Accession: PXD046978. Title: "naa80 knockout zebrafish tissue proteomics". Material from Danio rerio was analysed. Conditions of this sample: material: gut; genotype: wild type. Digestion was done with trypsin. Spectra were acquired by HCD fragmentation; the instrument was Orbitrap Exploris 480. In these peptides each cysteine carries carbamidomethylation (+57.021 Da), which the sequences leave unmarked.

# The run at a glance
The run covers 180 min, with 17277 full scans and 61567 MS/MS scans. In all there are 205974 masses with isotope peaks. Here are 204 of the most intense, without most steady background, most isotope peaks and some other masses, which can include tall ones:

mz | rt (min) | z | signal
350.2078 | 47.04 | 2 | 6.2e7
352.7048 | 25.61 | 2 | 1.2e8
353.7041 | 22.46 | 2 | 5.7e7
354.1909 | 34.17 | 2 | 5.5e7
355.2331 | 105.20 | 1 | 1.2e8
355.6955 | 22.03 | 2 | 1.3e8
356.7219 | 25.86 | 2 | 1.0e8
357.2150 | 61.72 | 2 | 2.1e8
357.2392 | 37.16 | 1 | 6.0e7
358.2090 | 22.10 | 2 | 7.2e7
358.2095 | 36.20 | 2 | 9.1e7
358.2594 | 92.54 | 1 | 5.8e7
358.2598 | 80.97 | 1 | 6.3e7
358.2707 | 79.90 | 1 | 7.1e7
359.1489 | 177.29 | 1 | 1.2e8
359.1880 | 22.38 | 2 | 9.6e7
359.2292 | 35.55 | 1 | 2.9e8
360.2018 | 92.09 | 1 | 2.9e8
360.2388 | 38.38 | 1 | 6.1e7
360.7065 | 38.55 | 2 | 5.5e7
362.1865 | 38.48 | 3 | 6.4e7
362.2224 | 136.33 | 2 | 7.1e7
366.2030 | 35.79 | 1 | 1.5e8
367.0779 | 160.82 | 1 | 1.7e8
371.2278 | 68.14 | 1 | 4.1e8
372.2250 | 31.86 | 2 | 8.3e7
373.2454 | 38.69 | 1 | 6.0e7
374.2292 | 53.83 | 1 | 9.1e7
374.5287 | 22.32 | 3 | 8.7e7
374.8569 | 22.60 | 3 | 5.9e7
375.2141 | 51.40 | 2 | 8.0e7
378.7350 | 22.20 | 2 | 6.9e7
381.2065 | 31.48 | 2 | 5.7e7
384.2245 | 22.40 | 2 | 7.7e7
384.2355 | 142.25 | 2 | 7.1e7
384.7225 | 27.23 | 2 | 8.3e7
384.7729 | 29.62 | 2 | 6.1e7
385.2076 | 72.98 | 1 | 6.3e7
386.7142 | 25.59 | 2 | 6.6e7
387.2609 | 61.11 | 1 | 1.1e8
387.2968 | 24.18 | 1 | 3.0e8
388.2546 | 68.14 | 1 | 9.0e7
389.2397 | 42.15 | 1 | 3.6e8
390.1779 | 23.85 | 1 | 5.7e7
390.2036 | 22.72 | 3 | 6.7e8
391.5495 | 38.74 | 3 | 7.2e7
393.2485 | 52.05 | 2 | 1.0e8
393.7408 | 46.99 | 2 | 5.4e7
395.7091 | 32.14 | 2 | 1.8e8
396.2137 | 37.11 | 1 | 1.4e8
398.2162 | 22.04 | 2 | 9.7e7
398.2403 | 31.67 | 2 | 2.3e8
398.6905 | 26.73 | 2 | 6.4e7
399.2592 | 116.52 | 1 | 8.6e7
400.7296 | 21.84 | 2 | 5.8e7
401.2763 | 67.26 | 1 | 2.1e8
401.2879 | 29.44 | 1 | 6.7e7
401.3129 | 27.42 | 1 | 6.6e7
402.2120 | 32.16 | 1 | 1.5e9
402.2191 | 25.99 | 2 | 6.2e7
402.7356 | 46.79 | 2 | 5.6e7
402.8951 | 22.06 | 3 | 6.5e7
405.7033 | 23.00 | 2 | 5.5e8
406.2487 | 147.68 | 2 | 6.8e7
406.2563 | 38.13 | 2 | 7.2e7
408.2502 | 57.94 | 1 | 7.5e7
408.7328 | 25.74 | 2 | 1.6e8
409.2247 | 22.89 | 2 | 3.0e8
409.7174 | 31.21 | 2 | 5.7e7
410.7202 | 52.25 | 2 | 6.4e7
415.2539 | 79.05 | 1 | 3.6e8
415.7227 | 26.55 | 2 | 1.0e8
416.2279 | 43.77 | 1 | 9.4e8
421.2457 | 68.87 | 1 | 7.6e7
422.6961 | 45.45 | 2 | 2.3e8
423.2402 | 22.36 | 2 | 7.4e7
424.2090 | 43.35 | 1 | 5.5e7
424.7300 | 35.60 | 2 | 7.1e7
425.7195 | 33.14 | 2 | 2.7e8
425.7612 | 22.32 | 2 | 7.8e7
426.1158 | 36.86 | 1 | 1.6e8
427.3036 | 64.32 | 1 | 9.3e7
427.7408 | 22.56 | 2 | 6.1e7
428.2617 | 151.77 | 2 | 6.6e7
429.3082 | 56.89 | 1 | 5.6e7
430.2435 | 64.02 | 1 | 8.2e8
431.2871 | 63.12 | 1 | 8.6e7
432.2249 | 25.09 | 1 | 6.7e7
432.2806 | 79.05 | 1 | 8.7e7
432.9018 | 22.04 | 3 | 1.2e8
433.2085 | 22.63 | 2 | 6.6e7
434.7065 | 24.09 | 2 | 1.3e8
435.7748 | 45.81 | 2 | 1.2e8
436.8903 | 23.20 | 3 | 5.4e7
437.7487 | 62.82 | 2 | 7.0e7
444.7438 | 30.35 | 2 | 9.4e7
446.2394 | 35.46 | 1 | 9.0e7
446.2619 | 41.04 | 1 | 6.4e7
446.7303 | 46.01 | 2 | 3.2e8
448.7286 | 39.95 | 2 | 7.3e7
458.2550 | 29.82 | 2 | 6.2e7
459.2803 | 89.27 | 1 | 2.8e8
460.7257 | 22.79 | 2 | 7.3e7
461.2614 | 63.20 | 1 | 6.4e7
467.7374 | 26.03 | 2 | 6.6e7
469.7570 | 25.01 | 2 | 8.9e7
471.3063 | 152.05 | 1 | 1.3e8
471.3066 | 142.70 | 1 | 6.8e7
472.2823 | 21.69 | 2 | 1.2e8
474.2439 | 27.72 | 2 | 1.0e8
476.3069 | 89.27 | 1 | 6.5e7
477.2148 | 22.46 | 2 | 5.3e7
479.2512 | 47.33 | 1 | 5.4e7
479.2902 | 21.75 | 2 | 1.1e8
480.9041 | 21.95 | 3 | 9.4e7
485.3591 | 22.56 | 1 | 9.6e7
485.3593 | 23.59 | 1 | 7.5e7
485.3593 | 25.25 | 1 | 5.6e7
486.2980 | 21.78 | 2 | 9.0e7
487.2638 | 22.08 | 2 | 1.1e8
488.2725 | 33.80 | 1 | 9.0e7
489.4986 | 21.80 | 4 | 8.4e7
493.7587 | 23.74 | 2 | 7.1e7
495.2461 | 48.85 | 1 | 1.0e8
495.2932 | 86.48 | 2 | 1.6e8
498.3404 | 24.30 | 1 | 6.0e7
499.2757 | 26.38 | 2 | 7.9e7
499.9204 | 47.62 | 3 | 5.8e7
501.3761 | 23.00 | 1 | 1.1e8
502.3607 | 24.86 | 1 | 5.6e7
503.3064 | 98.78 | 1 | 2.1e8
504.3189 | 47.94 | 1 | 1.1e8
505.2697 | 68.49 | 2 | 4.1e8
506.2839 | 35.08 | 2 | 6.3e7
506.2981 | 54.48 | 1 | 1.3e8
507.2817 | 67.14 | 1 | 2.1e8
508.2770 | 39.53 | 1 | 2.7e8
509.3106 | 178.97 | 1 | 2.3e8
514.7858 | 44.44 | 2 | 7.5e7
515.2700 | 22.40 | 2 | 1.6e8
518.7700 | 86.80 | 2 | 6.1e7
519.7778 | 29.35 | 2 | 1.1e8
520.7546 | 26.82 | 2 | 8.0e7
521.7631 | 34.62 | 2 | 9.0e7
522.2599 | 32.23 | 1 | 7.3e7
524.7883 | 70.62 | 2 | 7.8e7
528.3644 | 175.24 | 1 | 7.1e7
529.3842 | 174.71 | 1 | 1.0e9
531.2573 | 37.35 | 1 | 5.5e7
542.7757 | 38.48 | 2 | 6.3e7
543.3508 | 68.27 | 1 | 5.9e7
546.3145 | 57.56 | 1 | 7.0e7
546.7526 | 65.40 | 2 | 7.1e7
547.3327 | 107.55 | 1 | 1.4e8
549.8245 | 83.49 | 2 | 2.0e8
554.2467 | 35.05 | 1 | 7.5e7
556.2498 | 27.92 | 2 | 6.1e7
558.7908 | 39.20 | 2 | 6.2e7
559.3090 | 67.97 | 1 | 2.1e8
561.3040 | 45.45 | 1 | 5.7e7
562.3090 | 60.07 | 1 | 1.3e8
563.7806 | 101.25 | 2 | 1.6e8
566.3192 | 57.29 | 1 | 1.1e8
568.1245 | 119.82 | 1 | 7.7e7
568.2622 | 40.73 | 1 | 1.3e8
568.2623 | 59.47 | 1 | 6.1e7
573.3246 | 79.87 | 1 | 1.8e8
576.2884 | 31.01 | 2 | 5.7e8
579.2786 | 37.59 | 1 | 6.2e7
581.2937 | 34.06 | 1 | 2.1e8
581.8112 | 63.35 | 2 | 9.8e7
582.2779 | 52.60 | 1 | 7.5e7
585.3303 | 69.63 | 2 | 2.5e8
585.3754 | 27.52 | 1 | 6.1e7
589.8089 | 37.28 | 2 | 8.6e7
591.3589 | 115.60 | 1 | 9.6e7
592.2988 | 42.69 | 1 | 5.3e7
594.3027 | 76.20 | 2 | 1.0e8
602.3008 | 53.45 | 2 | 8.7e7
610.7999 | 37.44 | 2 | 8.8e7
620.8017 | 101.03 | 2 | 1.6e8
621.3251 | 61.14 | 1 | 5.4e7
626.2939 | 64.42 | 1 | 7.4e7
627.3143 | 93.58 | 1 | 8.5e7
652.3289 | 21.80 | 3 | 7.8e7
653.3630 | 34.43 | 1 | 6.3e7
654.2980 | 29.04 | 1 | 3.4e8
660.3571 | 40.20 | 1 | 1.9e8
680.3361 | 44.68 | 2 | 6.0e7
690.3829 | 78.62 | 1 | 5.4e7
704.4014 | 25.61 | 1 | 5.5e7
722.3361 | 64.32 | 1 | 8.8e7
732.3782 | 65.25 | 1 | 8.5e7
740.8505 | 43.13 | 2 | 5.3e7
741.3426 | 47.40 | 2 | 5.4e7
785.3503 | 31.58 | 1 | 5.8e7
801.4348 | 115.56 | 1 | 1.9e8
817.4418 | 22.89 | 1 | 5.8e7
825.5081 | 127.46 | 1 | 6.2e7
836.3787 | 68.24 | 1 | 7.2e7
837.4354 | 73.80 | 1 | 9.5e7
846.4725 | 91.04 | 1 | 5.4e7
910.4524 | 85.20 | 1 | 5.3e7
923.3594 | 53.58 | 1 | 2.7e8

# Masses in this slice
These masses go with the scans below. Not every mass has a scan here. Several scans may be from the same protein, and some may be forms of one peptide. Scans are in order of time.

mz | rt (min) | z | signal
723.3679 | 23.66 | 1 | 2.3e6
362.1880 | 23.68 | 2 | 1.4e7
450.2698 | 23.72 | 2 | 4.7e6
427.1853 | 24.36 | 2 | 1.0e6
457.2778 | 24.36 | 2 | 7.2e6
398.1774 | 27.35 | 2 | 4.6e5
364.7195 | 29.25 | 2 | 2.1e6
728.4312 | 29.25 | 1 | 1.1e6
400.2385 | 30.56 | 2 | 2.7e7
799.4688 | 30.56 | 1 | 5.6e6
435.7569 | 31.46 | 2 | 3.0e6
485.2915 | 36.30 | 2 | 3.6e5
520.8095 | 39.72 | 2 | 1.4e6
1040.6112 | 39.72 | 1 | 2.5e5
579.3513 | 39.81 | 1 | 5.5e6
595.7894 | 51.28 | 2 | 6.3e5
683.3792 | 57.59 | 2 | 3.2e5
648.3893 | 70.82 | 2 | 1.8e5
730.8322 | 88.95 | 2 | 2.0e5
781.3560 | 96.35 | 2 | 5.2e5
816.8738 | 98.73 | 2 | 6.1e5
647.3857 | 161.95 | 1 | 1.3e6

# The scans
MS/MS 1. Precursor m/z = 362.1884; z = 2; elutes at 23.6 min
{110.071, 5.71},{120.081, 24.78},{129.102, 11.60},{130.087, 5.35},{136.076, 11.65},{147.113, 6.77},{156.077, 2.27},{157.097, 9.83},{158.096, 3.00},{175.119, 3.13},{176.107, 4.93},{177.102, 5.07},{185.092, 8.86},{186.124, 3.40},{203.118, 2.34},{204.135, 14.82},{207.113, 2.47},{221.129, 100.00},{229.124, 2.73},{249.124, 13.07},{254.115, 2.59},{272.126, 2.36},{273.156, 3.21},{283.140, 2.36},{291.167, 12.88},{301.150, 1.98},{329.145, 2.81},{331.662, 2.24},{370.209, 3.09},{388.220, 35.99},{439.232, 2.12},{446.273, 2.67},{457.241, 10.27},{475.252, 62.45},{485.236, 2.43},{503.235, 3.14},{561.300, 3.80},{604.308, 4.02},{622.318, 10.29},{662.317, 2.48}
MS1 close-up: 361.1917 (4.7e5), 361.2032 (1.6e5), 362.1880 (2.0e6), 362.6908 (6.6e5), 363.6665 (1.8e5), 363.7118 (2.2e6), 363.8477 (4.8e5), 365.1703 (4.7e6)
Labelled peaks: {"y1": 147.113, "y2": 204.135, "y3": 291.167, "y4": 388.220, "y5": 475.252, "y6": 622.318, "b2": 249.124, "y1-H2O": 129.102, "y1-NH3": 130.087, "y2-H2O": 186.124, "y3-H2O": 273.156, "y4-H2O": 370.209, "y5-H2O": 457.241, "y5-H2O++": 229.124, "y6-H2O": 604.308, "a2": 221.129, "internal SP-CO": 157.097, "internal SP": 185.092, "internal SPS-H2O": 254.115, "internal SPS": 272.126, "internal SPSG": 329.145, "immonium F": 120.081}
Peptide call: TFSPSGK - firm

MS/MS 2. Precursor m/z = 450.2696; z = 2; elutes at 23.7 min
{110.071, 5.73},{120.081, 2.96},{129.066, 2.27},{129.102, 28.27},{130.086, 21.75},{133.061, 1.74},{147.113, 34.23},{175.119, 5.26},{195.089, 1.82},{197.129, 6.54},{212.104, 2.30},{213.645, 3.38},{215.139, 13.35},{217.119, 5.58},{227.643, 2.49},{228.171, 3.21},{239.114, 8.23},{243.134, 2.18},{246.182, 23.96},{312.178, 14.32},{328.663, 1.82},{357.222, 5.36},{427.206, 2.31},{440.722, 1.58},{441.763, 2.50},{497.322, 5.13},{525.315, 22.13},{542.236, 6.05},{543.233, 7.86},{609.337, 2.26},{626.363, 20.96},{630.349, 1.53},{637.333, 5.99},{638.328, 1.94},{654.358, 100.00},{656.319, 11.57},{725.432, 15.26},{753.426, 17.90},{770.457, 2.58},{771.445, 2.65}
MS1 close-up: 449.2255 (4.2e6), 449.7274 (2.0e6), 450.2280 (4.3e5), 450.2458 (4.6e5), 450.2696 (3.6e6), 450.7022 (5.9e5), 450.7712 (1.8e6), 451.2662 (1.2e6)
Labelled peaks: {"y1": 147.113, "y2": 246.182, "y6": 630.349, "b3": 357.222, "b4++": 227.643, "b5": 525.315, "b6": 654.358, "b7": 753.426, "y1-H2O": 129.102, "y1-NH3": 130.086, "y2-H2O": 228.171, "b6-NH3": 637.333, "a5": 497.322, "a6": 626.363, "a7": 725.432}
Peptide call: RLSPAEVK - firm

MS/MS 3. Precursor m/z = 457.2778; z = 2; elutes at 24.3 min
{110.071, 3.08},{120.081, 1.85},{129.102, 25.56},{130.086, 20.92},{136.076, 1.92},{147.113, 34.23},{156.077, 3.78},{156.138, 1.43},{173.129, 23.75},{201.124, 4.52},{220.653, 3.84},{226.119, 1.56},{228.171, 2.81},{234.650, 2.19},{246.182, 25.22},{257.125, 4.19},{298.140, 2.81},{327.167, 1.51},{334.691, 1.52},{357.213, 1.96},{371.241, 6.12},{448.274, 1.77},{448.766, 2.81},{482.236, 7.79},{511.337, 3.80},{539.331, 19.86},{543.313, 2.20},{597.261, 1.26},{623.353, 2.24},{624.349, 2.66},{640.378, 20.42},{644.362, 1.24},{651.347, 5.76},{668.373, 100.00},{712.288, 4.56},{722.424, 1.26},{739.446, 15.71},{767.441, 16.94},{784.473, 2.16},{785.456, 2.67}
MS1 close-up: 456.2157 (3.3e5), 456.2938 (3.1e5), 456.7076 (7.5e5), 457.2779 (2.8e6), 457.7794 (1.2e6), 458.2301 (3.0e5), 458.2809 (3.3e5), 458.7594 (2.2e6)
Labelled peaks: {"y1": 147.113, "y2": 246.182, "y5": 543.313, "y6": 644.362, "b3": 371.241, "b4++": 234.650, "b5": 539.331, "b6": 668.373, "b6++": 334.691, "b7": 767.441, "y1-H2O": 129.102, "y1-NH3": 130.086, "y2-H2O": 228.171, "y3-H2O": 357.213, "b6-NH3": 651.347, "a5": 511.337, "a6": 640.378, "a7": 739.446, "precursor-H2O++": 448.274, "precursor-NH3++": 448.766, "internal PAE": 298.140}
Peptide call: RLTPAEVK - firm

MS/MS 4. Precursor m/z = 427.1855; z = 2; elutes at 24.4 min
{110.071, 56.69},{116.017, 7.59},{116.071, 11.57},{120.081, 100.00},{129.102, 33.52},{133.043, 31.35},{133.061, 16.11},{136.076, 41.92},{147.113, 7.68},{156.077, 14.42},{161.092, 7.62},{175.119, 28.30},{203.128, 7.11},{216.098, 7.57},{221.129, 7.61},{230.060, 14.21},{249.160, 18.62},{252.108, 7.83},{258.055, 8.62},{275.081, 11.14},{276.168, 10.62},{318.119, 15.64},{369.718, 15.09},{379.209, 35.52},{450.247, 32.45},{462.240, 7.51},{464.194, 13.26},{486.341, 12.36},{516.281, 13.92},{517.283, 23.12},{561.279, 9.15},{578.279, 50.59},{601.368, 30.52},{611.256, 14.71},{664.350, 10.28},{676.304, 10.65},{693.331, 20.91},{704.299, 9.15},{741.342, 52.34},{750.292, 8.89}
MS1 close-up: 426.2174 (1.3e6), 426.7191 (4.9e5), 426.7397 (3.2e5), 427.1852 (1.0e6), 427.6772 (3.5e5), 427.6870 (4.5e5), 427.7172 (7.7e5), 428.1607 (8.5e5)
Labelled peaks: {"y1": 175.119, "y3": 379.209, "y4": 450.247, "y6": 693.331, "b2": 275.081, "y5-H2O": 561.279, "y6-NH3": 676.304, "b2-NH3": 258.055, "a1": 133.043, "immonium F": 120.081}
Peptide call: CNEAGFR - firm

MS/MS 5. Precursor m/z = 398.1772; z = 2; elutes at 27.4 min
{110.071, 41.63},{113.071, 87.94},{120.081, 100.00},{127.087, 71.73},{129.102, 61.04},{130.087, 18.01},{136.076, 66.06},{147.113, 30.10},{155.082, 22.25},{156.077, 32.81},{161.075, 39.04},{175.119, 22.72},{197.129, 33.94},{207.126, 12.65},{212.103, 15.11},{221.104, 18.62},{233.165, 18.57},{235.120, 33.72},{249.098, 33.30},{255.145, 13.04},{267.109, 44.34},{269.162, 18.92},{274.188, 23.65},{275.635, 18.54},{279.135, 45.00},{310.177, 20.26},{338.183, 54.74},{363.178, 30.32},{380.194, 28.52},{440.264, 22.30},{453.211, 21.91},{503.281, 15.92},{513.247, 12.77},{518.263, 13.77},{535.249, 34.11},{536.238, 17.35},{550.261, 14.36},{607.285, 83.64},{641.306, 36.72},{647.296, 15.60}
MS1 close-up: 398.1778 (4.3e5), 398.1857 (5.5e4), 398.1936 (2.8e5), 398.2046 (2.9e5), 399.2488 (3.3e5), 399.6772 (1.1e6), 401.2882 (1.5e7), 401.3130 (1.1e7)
Labelled peaks: {"y1": 175.119, "y2": 338.183, "y3": 453.211, "y4": 550.261, "y4++": 275.635, "y5": 607.285, "a2": 161.075, "immonium Y": 136.076}
Peptide call: GMGPDYR - firm

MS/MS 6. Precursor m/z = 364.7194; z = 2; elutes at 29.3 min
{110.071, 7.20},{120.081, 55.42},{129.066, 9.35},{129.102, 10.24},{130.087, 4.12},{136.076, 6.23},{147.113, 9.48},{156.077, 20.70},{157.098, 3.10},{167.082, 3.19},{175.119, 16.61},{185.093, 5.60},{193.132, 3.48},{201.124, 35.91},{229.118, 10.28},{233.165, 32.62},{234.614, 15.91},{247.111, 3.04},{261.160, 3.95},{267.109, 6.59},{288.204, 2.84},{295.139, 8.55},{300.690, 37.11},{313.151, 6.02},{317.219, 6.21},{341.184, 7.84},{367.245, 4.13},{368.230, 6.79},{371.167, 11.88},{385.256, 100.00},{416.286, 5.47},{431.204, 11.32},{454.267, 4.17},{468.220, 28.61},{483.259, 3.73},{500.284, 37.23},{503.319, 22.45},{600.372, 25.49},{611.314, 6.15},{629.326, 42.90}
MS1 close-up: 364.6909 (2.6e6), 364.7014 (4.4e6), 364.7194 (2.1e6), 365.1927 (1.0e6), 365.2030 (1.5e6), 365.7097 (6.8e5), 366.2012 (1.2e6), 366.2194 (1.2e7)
Labelled peaks: {"y1": 147.113, "y3": 317.219, "y4": 416.286, "y5": 503.319, "y6": 600.372, "y6++": 300.690, "b2": 129.066, "b4": 313.151, "y1-H2O": 129.102, "y1-NH3": 130.087, "b4-H2O": 295.139, "internal PSVG": 341.184, "internal PSVGI": 454.267}
Peptide call: GAPSVGIK - firm

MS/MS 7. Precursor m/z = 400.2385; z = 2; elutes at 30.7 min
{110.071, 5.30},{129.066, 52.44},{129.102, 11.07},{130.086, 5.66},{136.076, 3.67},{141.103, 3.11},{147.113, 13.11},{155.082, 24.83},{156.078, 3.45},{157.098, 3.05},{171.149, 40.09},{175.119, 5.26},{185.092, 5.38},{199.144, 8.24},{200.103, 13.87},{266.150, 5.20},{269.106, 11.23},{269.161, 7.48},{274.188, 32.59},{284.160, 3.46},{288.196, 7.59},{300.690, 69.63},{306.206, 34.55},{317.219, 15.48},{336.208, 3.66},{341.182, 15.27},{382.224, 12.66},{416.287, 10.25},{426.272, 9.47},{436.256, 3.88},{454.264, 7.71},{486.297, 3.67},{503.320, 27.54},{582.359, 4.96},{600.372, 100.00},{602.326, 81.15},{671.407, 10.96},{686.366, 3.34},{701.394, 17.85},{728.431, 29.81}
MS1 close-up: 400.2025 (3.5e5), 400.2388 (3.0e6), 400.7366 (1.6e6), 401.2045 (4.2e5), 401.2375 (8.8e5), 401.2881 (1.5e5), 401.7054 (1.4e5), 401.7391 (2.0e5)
Against scan 6, this peptide measures about 71.04 Da heavier. The peaks in common include that scan's y1, y3, y4, y5, y6 and y6++. Moved by the same mass: that scan's b2 to 200.103 (b3 here).
Labelled peaks: {"y1": 147.113, "y3": 317.219, "y4": 416.287, "y5": 503.320, "y6": 600.372, "y6++": 300.690, "y7": 671.407, "y7++": 336.208, "y8": 728.431, "b2": 129.066, "b3": 200.103, "y1-H2O": 129.102, "y1-NH3": 130.086, "y5-NH3": 486.297, "y6-H2O": 582.359, "internal VG": 157.098, "internal PS": 185.092, "internal PSV-H2O": 266.150, "internal PSV": 284.160, "internal PSVG": 341.182, "internal PSVGI": 454.264}
Peptide call: AGAPSVGIK - firm

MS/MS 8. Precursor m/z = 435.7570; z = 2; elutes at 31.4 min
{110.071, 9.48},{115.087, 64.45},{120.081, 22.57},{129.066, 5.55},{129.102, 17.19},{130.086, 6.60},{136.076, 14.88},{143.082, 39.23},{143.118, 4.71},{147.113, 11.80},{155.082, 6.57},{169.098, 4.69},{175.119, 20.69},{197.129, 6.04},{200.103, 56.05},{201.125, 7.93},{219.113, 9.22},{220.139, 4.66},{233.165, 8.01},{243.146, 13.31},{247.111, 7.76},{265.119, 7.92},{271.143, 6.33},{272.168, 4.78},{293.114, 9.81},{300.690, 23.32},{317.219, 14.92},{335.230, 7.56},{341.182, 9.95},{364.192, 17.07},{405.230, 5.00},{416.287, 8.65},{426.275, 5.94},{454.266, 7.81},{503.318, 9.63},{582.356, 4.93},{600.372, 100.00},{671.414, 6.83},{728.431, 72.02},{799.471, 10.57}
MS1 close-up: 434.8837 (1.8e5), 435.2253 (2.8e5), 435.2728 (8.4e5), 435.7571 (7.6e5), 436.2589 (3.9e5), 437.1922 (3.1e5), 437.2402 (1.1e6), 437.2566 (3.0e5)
Against scan 7, this peptide measures about 71.04 Da heavier. The peaks in common include scan 7's y1, y3, y4, y5, y6, y6++, y7 and y8. Shifted by that mass: scan 7's b2 to 200.103 (b3 here), b3 to 271.143 (b4 here).
Labelled peaks: {"y1": 147.113, "y3": 317.219, "y4": 416.287, "y5": 503.318, "y6": 600.372, "y6++": 300.690, "y7": 671.414, "y8": 728.431, "y9": 799.471, "b2": 143.082, "b3": 200.103, "b4": 271.143, "y1-H2O": 129.102, "y1-NH3": 130.086, "y6-H2O": 582.356, "a2": 115.087, "a4": 243.146, "internal AG": 129.066, "internal AP": 169.098, "internal PSVG": 341.182, "internal PSVGI": 454.266}
Peptide call: AAGAPSVGIK - firm

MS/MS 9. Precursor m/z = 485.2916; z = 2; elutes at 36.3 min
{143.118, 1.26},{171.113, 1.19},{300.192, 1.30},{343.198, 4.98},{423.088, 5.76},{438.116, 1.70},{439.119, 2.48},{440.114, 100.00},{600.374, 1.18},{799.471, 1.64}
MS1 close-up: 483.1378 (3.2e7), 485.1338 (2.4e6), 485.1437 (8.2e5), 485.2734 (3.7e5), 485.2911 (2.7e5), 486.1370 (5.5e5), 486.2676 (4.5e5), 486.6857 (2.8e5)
Labelled peaks: {"y6": 600.374, "y9": 799.471, "b2": 171.113, "y3-NH3": 300.192, "a2": 143.118}
Peptide call: VAAGAPSVGIK - tentative

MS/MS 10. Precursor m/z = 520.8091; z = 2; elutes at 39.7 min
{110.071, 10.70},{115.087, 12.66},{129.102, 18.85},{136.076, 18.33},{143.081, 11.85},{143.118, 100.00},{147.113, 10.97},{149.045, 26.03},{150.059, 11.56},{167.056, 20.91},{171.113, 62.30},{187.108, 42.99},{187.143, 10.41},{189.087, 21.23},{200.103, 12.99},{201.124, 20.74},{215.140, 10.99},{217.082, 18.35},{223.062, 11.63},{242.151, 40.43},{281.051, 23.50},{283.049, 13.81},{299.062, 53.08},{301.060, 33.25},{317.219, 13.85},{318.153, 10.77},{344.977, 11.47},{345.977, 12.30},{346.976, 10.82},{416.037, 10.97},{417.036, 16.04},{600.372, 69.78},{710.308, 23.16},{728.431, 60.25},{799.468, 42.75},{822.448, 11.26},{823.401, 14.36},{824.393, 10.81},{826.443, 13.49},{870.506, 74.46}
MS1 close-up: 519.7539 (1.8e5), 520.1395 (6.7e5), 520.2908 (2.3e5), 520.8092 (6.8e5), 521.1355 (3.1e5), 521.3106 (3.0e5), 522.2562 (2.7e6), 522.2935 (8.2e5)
Compared with scan 8, this peptide measures about 170.10 Da heavier. The peaks in common include that scan's y1, y3, y6, y8 and y9.
Labelled peaks: {"y1": 147.113, "y3": 317.219, "y6": 600.372, "y8": 728.431, "y9": 799.468, "y10": 870.506, "b2": 171.113, "b3": 242.151, "y1-H2O": 129.102, "a2": 143.118, "internal AA-CO": 115.087, "internal AA": 143.081, "internal SV": 187.108, "internal AAG": 200.103}
Peptide call: AVAAGAPSVGIK - firm

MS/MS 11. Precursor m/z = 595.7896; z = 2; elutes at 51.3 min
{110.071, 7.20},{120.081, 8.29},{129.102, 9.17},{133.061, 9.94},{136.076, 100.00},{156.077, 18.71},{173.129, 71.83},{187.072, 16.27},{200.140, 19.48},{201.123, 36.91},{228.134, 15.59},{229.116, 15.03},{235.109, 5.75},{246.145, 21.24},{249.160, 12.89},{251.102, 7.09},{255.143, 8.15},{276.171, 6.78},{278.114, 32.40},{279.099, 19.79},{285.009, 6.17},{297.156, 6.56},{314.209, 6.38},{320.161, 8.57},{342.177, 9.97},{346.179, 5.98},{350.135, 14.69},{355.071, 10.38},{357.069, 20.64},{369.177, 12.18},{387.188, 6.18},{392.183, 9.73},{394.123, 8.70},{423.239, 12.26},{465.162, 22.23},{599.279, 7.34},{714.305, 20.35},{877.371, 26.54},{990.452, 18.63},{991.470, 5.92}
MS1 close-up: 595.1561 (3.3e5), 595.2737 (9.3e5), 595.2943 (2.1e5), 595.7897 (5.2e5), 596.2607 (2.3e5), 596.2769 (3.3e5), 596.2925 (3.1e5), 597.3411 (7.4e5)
Labelled peaks: {"y1": 156.077, "y2": 255.143, "y3": 342.177, "y5": 599.279, "y6": 714.305, "y7": 877.371, "y8": 990.452, "b2": 201.123, "b3": 314.209, "a2": 173.129, "internal YD-CO": 251.102, "internal YD": 279.099, "internal LYD": 392.183, "immonium H": 110.071, "immonium Y": 136.076}
Peptide call: SILYDEQSVH - firm

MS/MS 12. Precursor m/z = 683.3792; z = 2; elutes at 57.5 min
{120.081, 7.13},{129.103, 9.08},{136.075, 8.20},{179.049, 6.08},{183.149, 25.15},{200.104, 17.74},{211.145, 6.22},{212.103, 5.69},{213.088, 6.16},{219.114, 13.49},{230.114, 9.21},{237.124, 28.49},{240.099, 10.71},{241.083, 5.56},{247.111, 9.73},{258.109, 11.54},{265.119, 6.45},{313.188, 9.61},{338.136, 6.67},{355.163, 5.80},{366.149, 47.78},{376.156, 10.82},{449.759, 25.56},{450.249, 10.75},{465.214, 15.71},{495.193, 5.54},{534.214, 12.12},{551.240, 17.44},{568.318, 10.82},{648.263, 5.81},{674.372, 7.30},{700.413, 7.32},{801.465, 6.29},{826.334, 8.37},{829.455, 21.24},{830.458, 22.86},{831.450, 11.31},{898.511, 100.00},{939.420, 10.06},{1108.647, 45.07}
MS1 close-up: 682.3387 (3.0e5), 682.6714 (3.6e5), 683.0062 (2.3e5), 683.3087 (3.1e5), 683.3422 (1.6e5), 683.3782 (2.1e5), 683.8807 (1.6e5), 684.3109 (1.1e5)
Labelled peaks: {"y6": 700.413, "y7": 801.465, "y8": 898.511, "y8++": 449.759, "y10": 1108.647, "b2": 258.109, "b3": 355.163, "b2-H2O": 240.099, "b2-NH3": 241.083, "b3-NH3": 338.136, "a2": 230.114, "precursor-H2O++": 674.372}
Peptide call: QEPIPTGQLVQR - good

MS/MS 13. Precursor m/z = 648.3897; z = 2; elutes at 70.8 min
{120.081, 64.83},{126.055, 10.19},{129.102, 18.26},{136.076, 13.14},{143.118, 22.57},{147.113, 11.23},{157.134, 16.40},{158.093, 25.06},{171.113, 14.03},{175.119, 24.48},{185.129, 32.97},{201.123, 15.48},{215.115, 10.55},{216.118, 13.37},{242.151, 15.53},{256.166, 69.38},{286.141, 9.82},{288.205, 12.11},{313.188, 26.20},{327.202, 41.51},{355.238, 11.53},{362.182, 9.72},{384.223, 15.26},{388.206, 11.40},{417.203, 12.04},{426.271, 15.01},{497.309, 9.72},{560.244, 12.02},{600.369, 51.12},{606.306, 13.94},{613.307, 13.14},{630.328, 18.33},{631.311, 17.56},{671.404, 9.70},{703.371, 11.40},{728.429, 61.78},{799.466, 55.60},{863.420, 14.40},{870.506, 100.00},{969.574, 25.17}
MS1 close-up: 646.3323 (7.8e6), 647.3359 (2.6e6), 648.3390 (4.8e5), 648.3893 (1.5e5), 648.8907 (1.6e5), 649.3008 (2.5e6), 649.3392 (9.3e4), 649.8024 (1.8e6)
Against scan 10, the neutral mass is about 255.16 Da heavier. Shared peaks include that scan's y1, y6, y8, y9 and y10. Moved by the same mass: scan 10's b2 to 426.271 (b5 here), b3 to 497.309 (b6 here).
Labelled peaks: {"y1": 147.113, "y6": 600.369, "y7": 671.404, "y8": 728.429, "y9": 799.466, "y10": 870.506, "y11": 969.574, "b2": 185.129, "b3": 256.166, "b4": 327.202, "b5": 426.271, "b6": 497.309, "y1-H2O": 129.102, "a2": 157.134, "internal AV-CO": 143.118, "internal AV": 171.113, "internal AAV": 242.151, "internal AAVA": 313.188}
Peptide call: ALAAVAAGAPSVGIK - firm

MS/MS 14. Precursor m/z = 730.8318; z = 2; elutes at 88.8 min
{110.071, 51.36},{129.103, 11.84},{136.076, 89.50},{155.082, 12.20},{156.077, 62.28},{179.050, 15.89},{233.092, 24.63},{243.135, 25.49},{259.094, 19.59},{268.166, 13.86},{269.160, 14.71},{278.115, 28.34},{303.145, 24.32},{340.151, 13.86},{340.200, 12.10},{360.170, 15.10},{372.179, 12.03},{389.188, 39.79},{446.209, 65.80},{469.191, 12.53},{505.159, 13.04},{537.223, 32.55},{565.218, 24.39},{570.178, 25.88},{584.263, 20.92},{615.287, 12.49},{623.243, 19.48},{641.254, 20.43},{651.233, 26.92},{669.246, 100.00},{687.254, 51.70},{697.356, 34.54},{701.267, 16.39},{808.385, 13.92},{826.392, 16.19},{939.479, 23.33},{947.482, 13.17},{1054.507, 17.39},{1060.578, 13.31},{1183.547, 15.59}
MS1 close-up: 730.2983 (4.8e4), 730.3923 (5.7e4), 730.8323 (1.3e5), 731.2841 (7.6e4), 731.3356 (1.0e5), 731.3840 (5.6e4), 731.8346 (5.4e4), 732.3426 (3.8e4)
Labelled peaks: {"y1": 156.077, "y2": 269.160, "y3": 340.200, "y5": 584.263, "y6": 697.356, "y7": 826.392, "y8": 939.479, "y9": 1054.507, "y10": 1183.547, "b2": 278.115, "y7-H2O": 808.385, "b4-NH3": 505.159, "internal ELE": 372.179, "immonium H": 110.071, "immonium Y": 136.076}
Peptide call: YNEDLELEDAIH - firm

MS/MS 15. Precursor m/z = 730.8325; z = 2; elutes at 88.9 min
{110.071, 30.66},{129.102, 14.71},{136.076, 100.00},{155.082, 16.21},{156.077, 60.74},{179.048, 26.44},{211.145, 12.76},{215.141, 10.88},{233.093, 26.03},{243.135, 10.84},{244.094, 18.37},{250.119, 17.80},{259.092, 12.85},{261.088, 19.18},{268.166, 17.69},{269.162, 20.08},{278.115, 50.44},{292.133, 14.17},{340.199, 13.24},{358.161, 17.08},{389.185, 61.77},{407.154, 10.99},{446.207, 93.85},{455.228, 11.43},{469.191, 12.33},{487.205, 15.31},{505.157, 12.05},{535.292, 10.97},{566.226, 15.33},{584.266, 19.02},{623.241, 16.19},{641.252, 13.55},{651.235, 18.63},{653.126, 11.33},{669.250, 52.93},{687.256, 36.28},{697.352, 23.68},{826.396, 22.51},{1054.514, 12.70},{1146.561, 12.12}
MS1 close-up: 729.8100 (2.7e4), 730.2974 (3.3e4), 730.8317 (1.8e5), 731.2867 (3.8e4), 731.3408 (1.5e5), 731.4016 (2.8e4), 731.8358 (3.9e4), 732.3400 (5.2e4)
Same precursor as scan 14 and at about the same time. The peaks in common include scan 14's b2, y1, y2, y3, y5, y6, y7 and y9.
Labelled peaks: {"y1": 156.077, "y2": 269.162, "y3": 340.199, "y4": 455.228, "y5": 584.266, "y6": 697.352, "y7": 826.396, "y9": 1054.514, "b2": 278.115, "b3": 407.154, "b2-NH3": 261.088, "b4-NH3": 505.157, "a2": 250.119, "internal LE-CO": 215.141, "internal LE": 243.135, "internal NE": 244.094, "internal EDL": 358.161, "internal EDLE": 487.205, "immonium H": 110.071, "immonium Y": 136.076}
Peptide call: YNEDLELEDAIH - firm

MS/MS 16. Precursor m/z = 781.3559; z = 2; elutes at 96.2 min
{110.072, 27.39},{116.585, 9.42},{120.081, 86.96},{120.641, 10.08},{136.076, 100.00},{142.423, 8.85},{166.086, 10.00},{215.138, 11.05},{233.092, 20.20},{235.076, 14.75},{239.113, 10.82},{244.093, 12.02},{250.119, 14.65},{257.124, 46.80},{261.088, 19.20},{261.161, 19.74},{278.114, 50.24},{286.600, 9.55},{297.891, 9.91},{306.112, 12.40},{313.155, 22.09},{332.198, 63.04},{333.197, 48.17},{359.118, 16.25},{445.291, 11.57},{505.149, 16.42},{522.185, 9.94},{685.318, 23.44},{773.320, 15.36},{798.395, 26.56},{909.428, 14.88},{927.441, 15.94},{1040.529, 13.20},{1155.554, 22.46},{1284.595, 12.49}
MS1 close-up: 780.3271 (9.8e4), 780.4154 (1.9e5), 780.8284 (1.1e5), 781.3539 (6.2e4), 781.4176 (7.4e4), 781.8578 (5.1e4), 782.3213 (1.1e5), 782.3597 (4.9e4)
Compared with scan 15, this peptide measures about 101.05 Da heavier. Recurring here: scan 15's b2. Shifted by that mass: scan 15's y1 to 257.124 (y2 here), y5 to 685.318 (y6 here), y6 to 798.395 (y7 here), y7 to 927.441 (y8 here), y9 to 1155.554 (y10 here).
Labelled peaks: {"y2": 257.124, "y6": 685.318, "y7": 798.395, "y8": 927.441, "y9": 1040.529, "y10": 1155.554, "y11": 1284.595, "b2": 278.114, "b4": 522.185, "y2-H2O": 239.113, "y8-H2O": 909.428, "b2-NH3": 261.088, "b4-NH3": 505.149, "a2": 250.119, "internal NE": 244.093, "internal NED": 359.118, "immonium H": 110.072, "immonium Y": 136.076}
Peptide call: YNEDLELEDAIHT - firm

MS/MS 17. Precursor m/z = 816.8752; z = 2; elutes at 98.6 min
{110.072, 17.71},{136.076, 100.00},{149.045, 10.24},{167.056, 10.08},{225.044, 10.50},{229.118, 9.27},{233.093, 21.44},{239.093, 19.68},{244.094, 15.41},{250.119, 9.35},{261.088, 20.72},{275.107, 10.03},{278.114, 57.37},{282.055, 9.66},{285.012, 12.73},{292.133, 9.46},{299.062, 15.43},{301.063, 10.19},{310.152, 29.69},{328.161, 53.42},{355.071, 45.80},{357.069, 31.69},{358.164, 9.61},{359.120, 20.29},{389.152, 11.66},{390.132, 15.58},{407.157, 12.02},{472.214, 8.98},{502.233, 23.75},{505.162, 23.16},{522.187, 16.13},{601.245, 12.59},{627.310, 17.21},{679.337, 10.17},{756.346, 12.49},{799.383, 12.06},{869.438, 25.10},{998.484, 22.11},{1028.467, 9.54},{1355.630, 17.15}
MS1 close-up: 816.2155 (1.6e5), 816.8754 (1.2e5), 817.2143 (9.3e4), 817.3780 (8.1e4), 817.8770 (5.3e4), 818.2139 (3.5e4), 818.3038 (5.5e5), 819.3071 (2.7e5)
Against scan 16, this peptide measures about 71.04 Da heavier. The peaks in common include that scan's b2 and b4. Shifted by that mass: scan 16's y2 to 328.161 (y3 here), y6 to 756.346 (y7 here), y7 to 869.438 (y8 here), y8 to 998.484 (y9 here), y11 to 1355.630 (y12 here).
Labelled peaks: {"y3": 328.161, "y6": 627.310, "y7": 756.346, "y8": 869.438, "y9": 998.484, "y12": 1355.630, "b2": 278.114, "b3": 407.157, "b4": 522.187, "y3-H2O": 310.152, "b2-NH3": 261.088, "b3-H2O": 389.152, "b3-NH3": 390.132, "b4-NH3": 505.162, "a2": 250.119, "internal DL": 229.118, "internal NE": 244.094, "internal EDL": 358.164, "internal NED": 359.120, "immonium H": 110.072, "immonium Y": 136.076}
Peptide call: YNEDLELEDAIHTA - firm

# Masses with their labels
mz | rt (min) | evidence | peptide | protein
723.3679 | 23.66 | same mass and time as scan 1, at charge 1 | TFSPSGK | psma2b
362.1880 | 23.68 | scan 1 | TFSPSGK | psma2b
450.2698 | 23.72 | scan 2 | RLSPAEVK | psma2b
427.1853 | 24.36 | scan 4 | CNEAGFR | psma2b
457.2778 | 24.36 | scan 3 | RLTPAEVK | a variant or close relative of psma2b
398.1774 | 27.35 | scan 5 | GMGPDYR | psma2b
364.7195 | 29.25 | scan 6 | GAPSVGIK | psma2b
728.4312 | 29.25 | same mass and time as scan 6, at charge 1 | GAPSVGIK | psma2b
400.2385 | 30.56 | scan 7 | AGAPSVGIK | psma2b
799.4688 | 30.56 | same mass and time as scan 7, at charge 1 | AGAPSVGIK | psma2b
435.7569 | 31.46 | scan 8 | AAGAPSVGIK | psma2b
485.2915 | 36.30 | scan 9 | VAAGAPSVGIK (uncertain) | psma2b, if the peptide is right
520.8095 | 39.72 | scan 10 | AVAAGAPSVGIK | psma2b
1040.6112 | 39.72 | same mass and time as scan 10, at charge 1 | AVAAGAPSVGIK | psma2b
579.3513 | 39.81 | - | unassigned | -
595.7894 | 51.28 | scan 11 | SILYDEQSVH | psma2b
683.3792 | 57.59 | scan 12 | QEPIPTGQLVQR | psma2b
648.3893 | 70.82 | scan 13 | ALAAVAAGAPSVGIK | psma2b
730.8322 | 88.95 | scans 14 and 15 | YNEDLELEDAIH | psma2b
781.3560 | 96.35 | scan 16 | YNEDLELEDAIHT | psma2b
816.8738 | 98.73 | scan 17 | YNEDLELEDAIHTA | psma2b
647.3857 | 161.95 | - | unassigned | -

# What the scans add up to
- Scans 1, 2, 3, 4, 5, 6, 7, 8, 10, 11, 12, 13, 14, 15, 16 and 17: 15 peptides of Proteasome subunit alpha type (psma2b, B3DG31) or of its close relatives. Scan 9 may belong here too.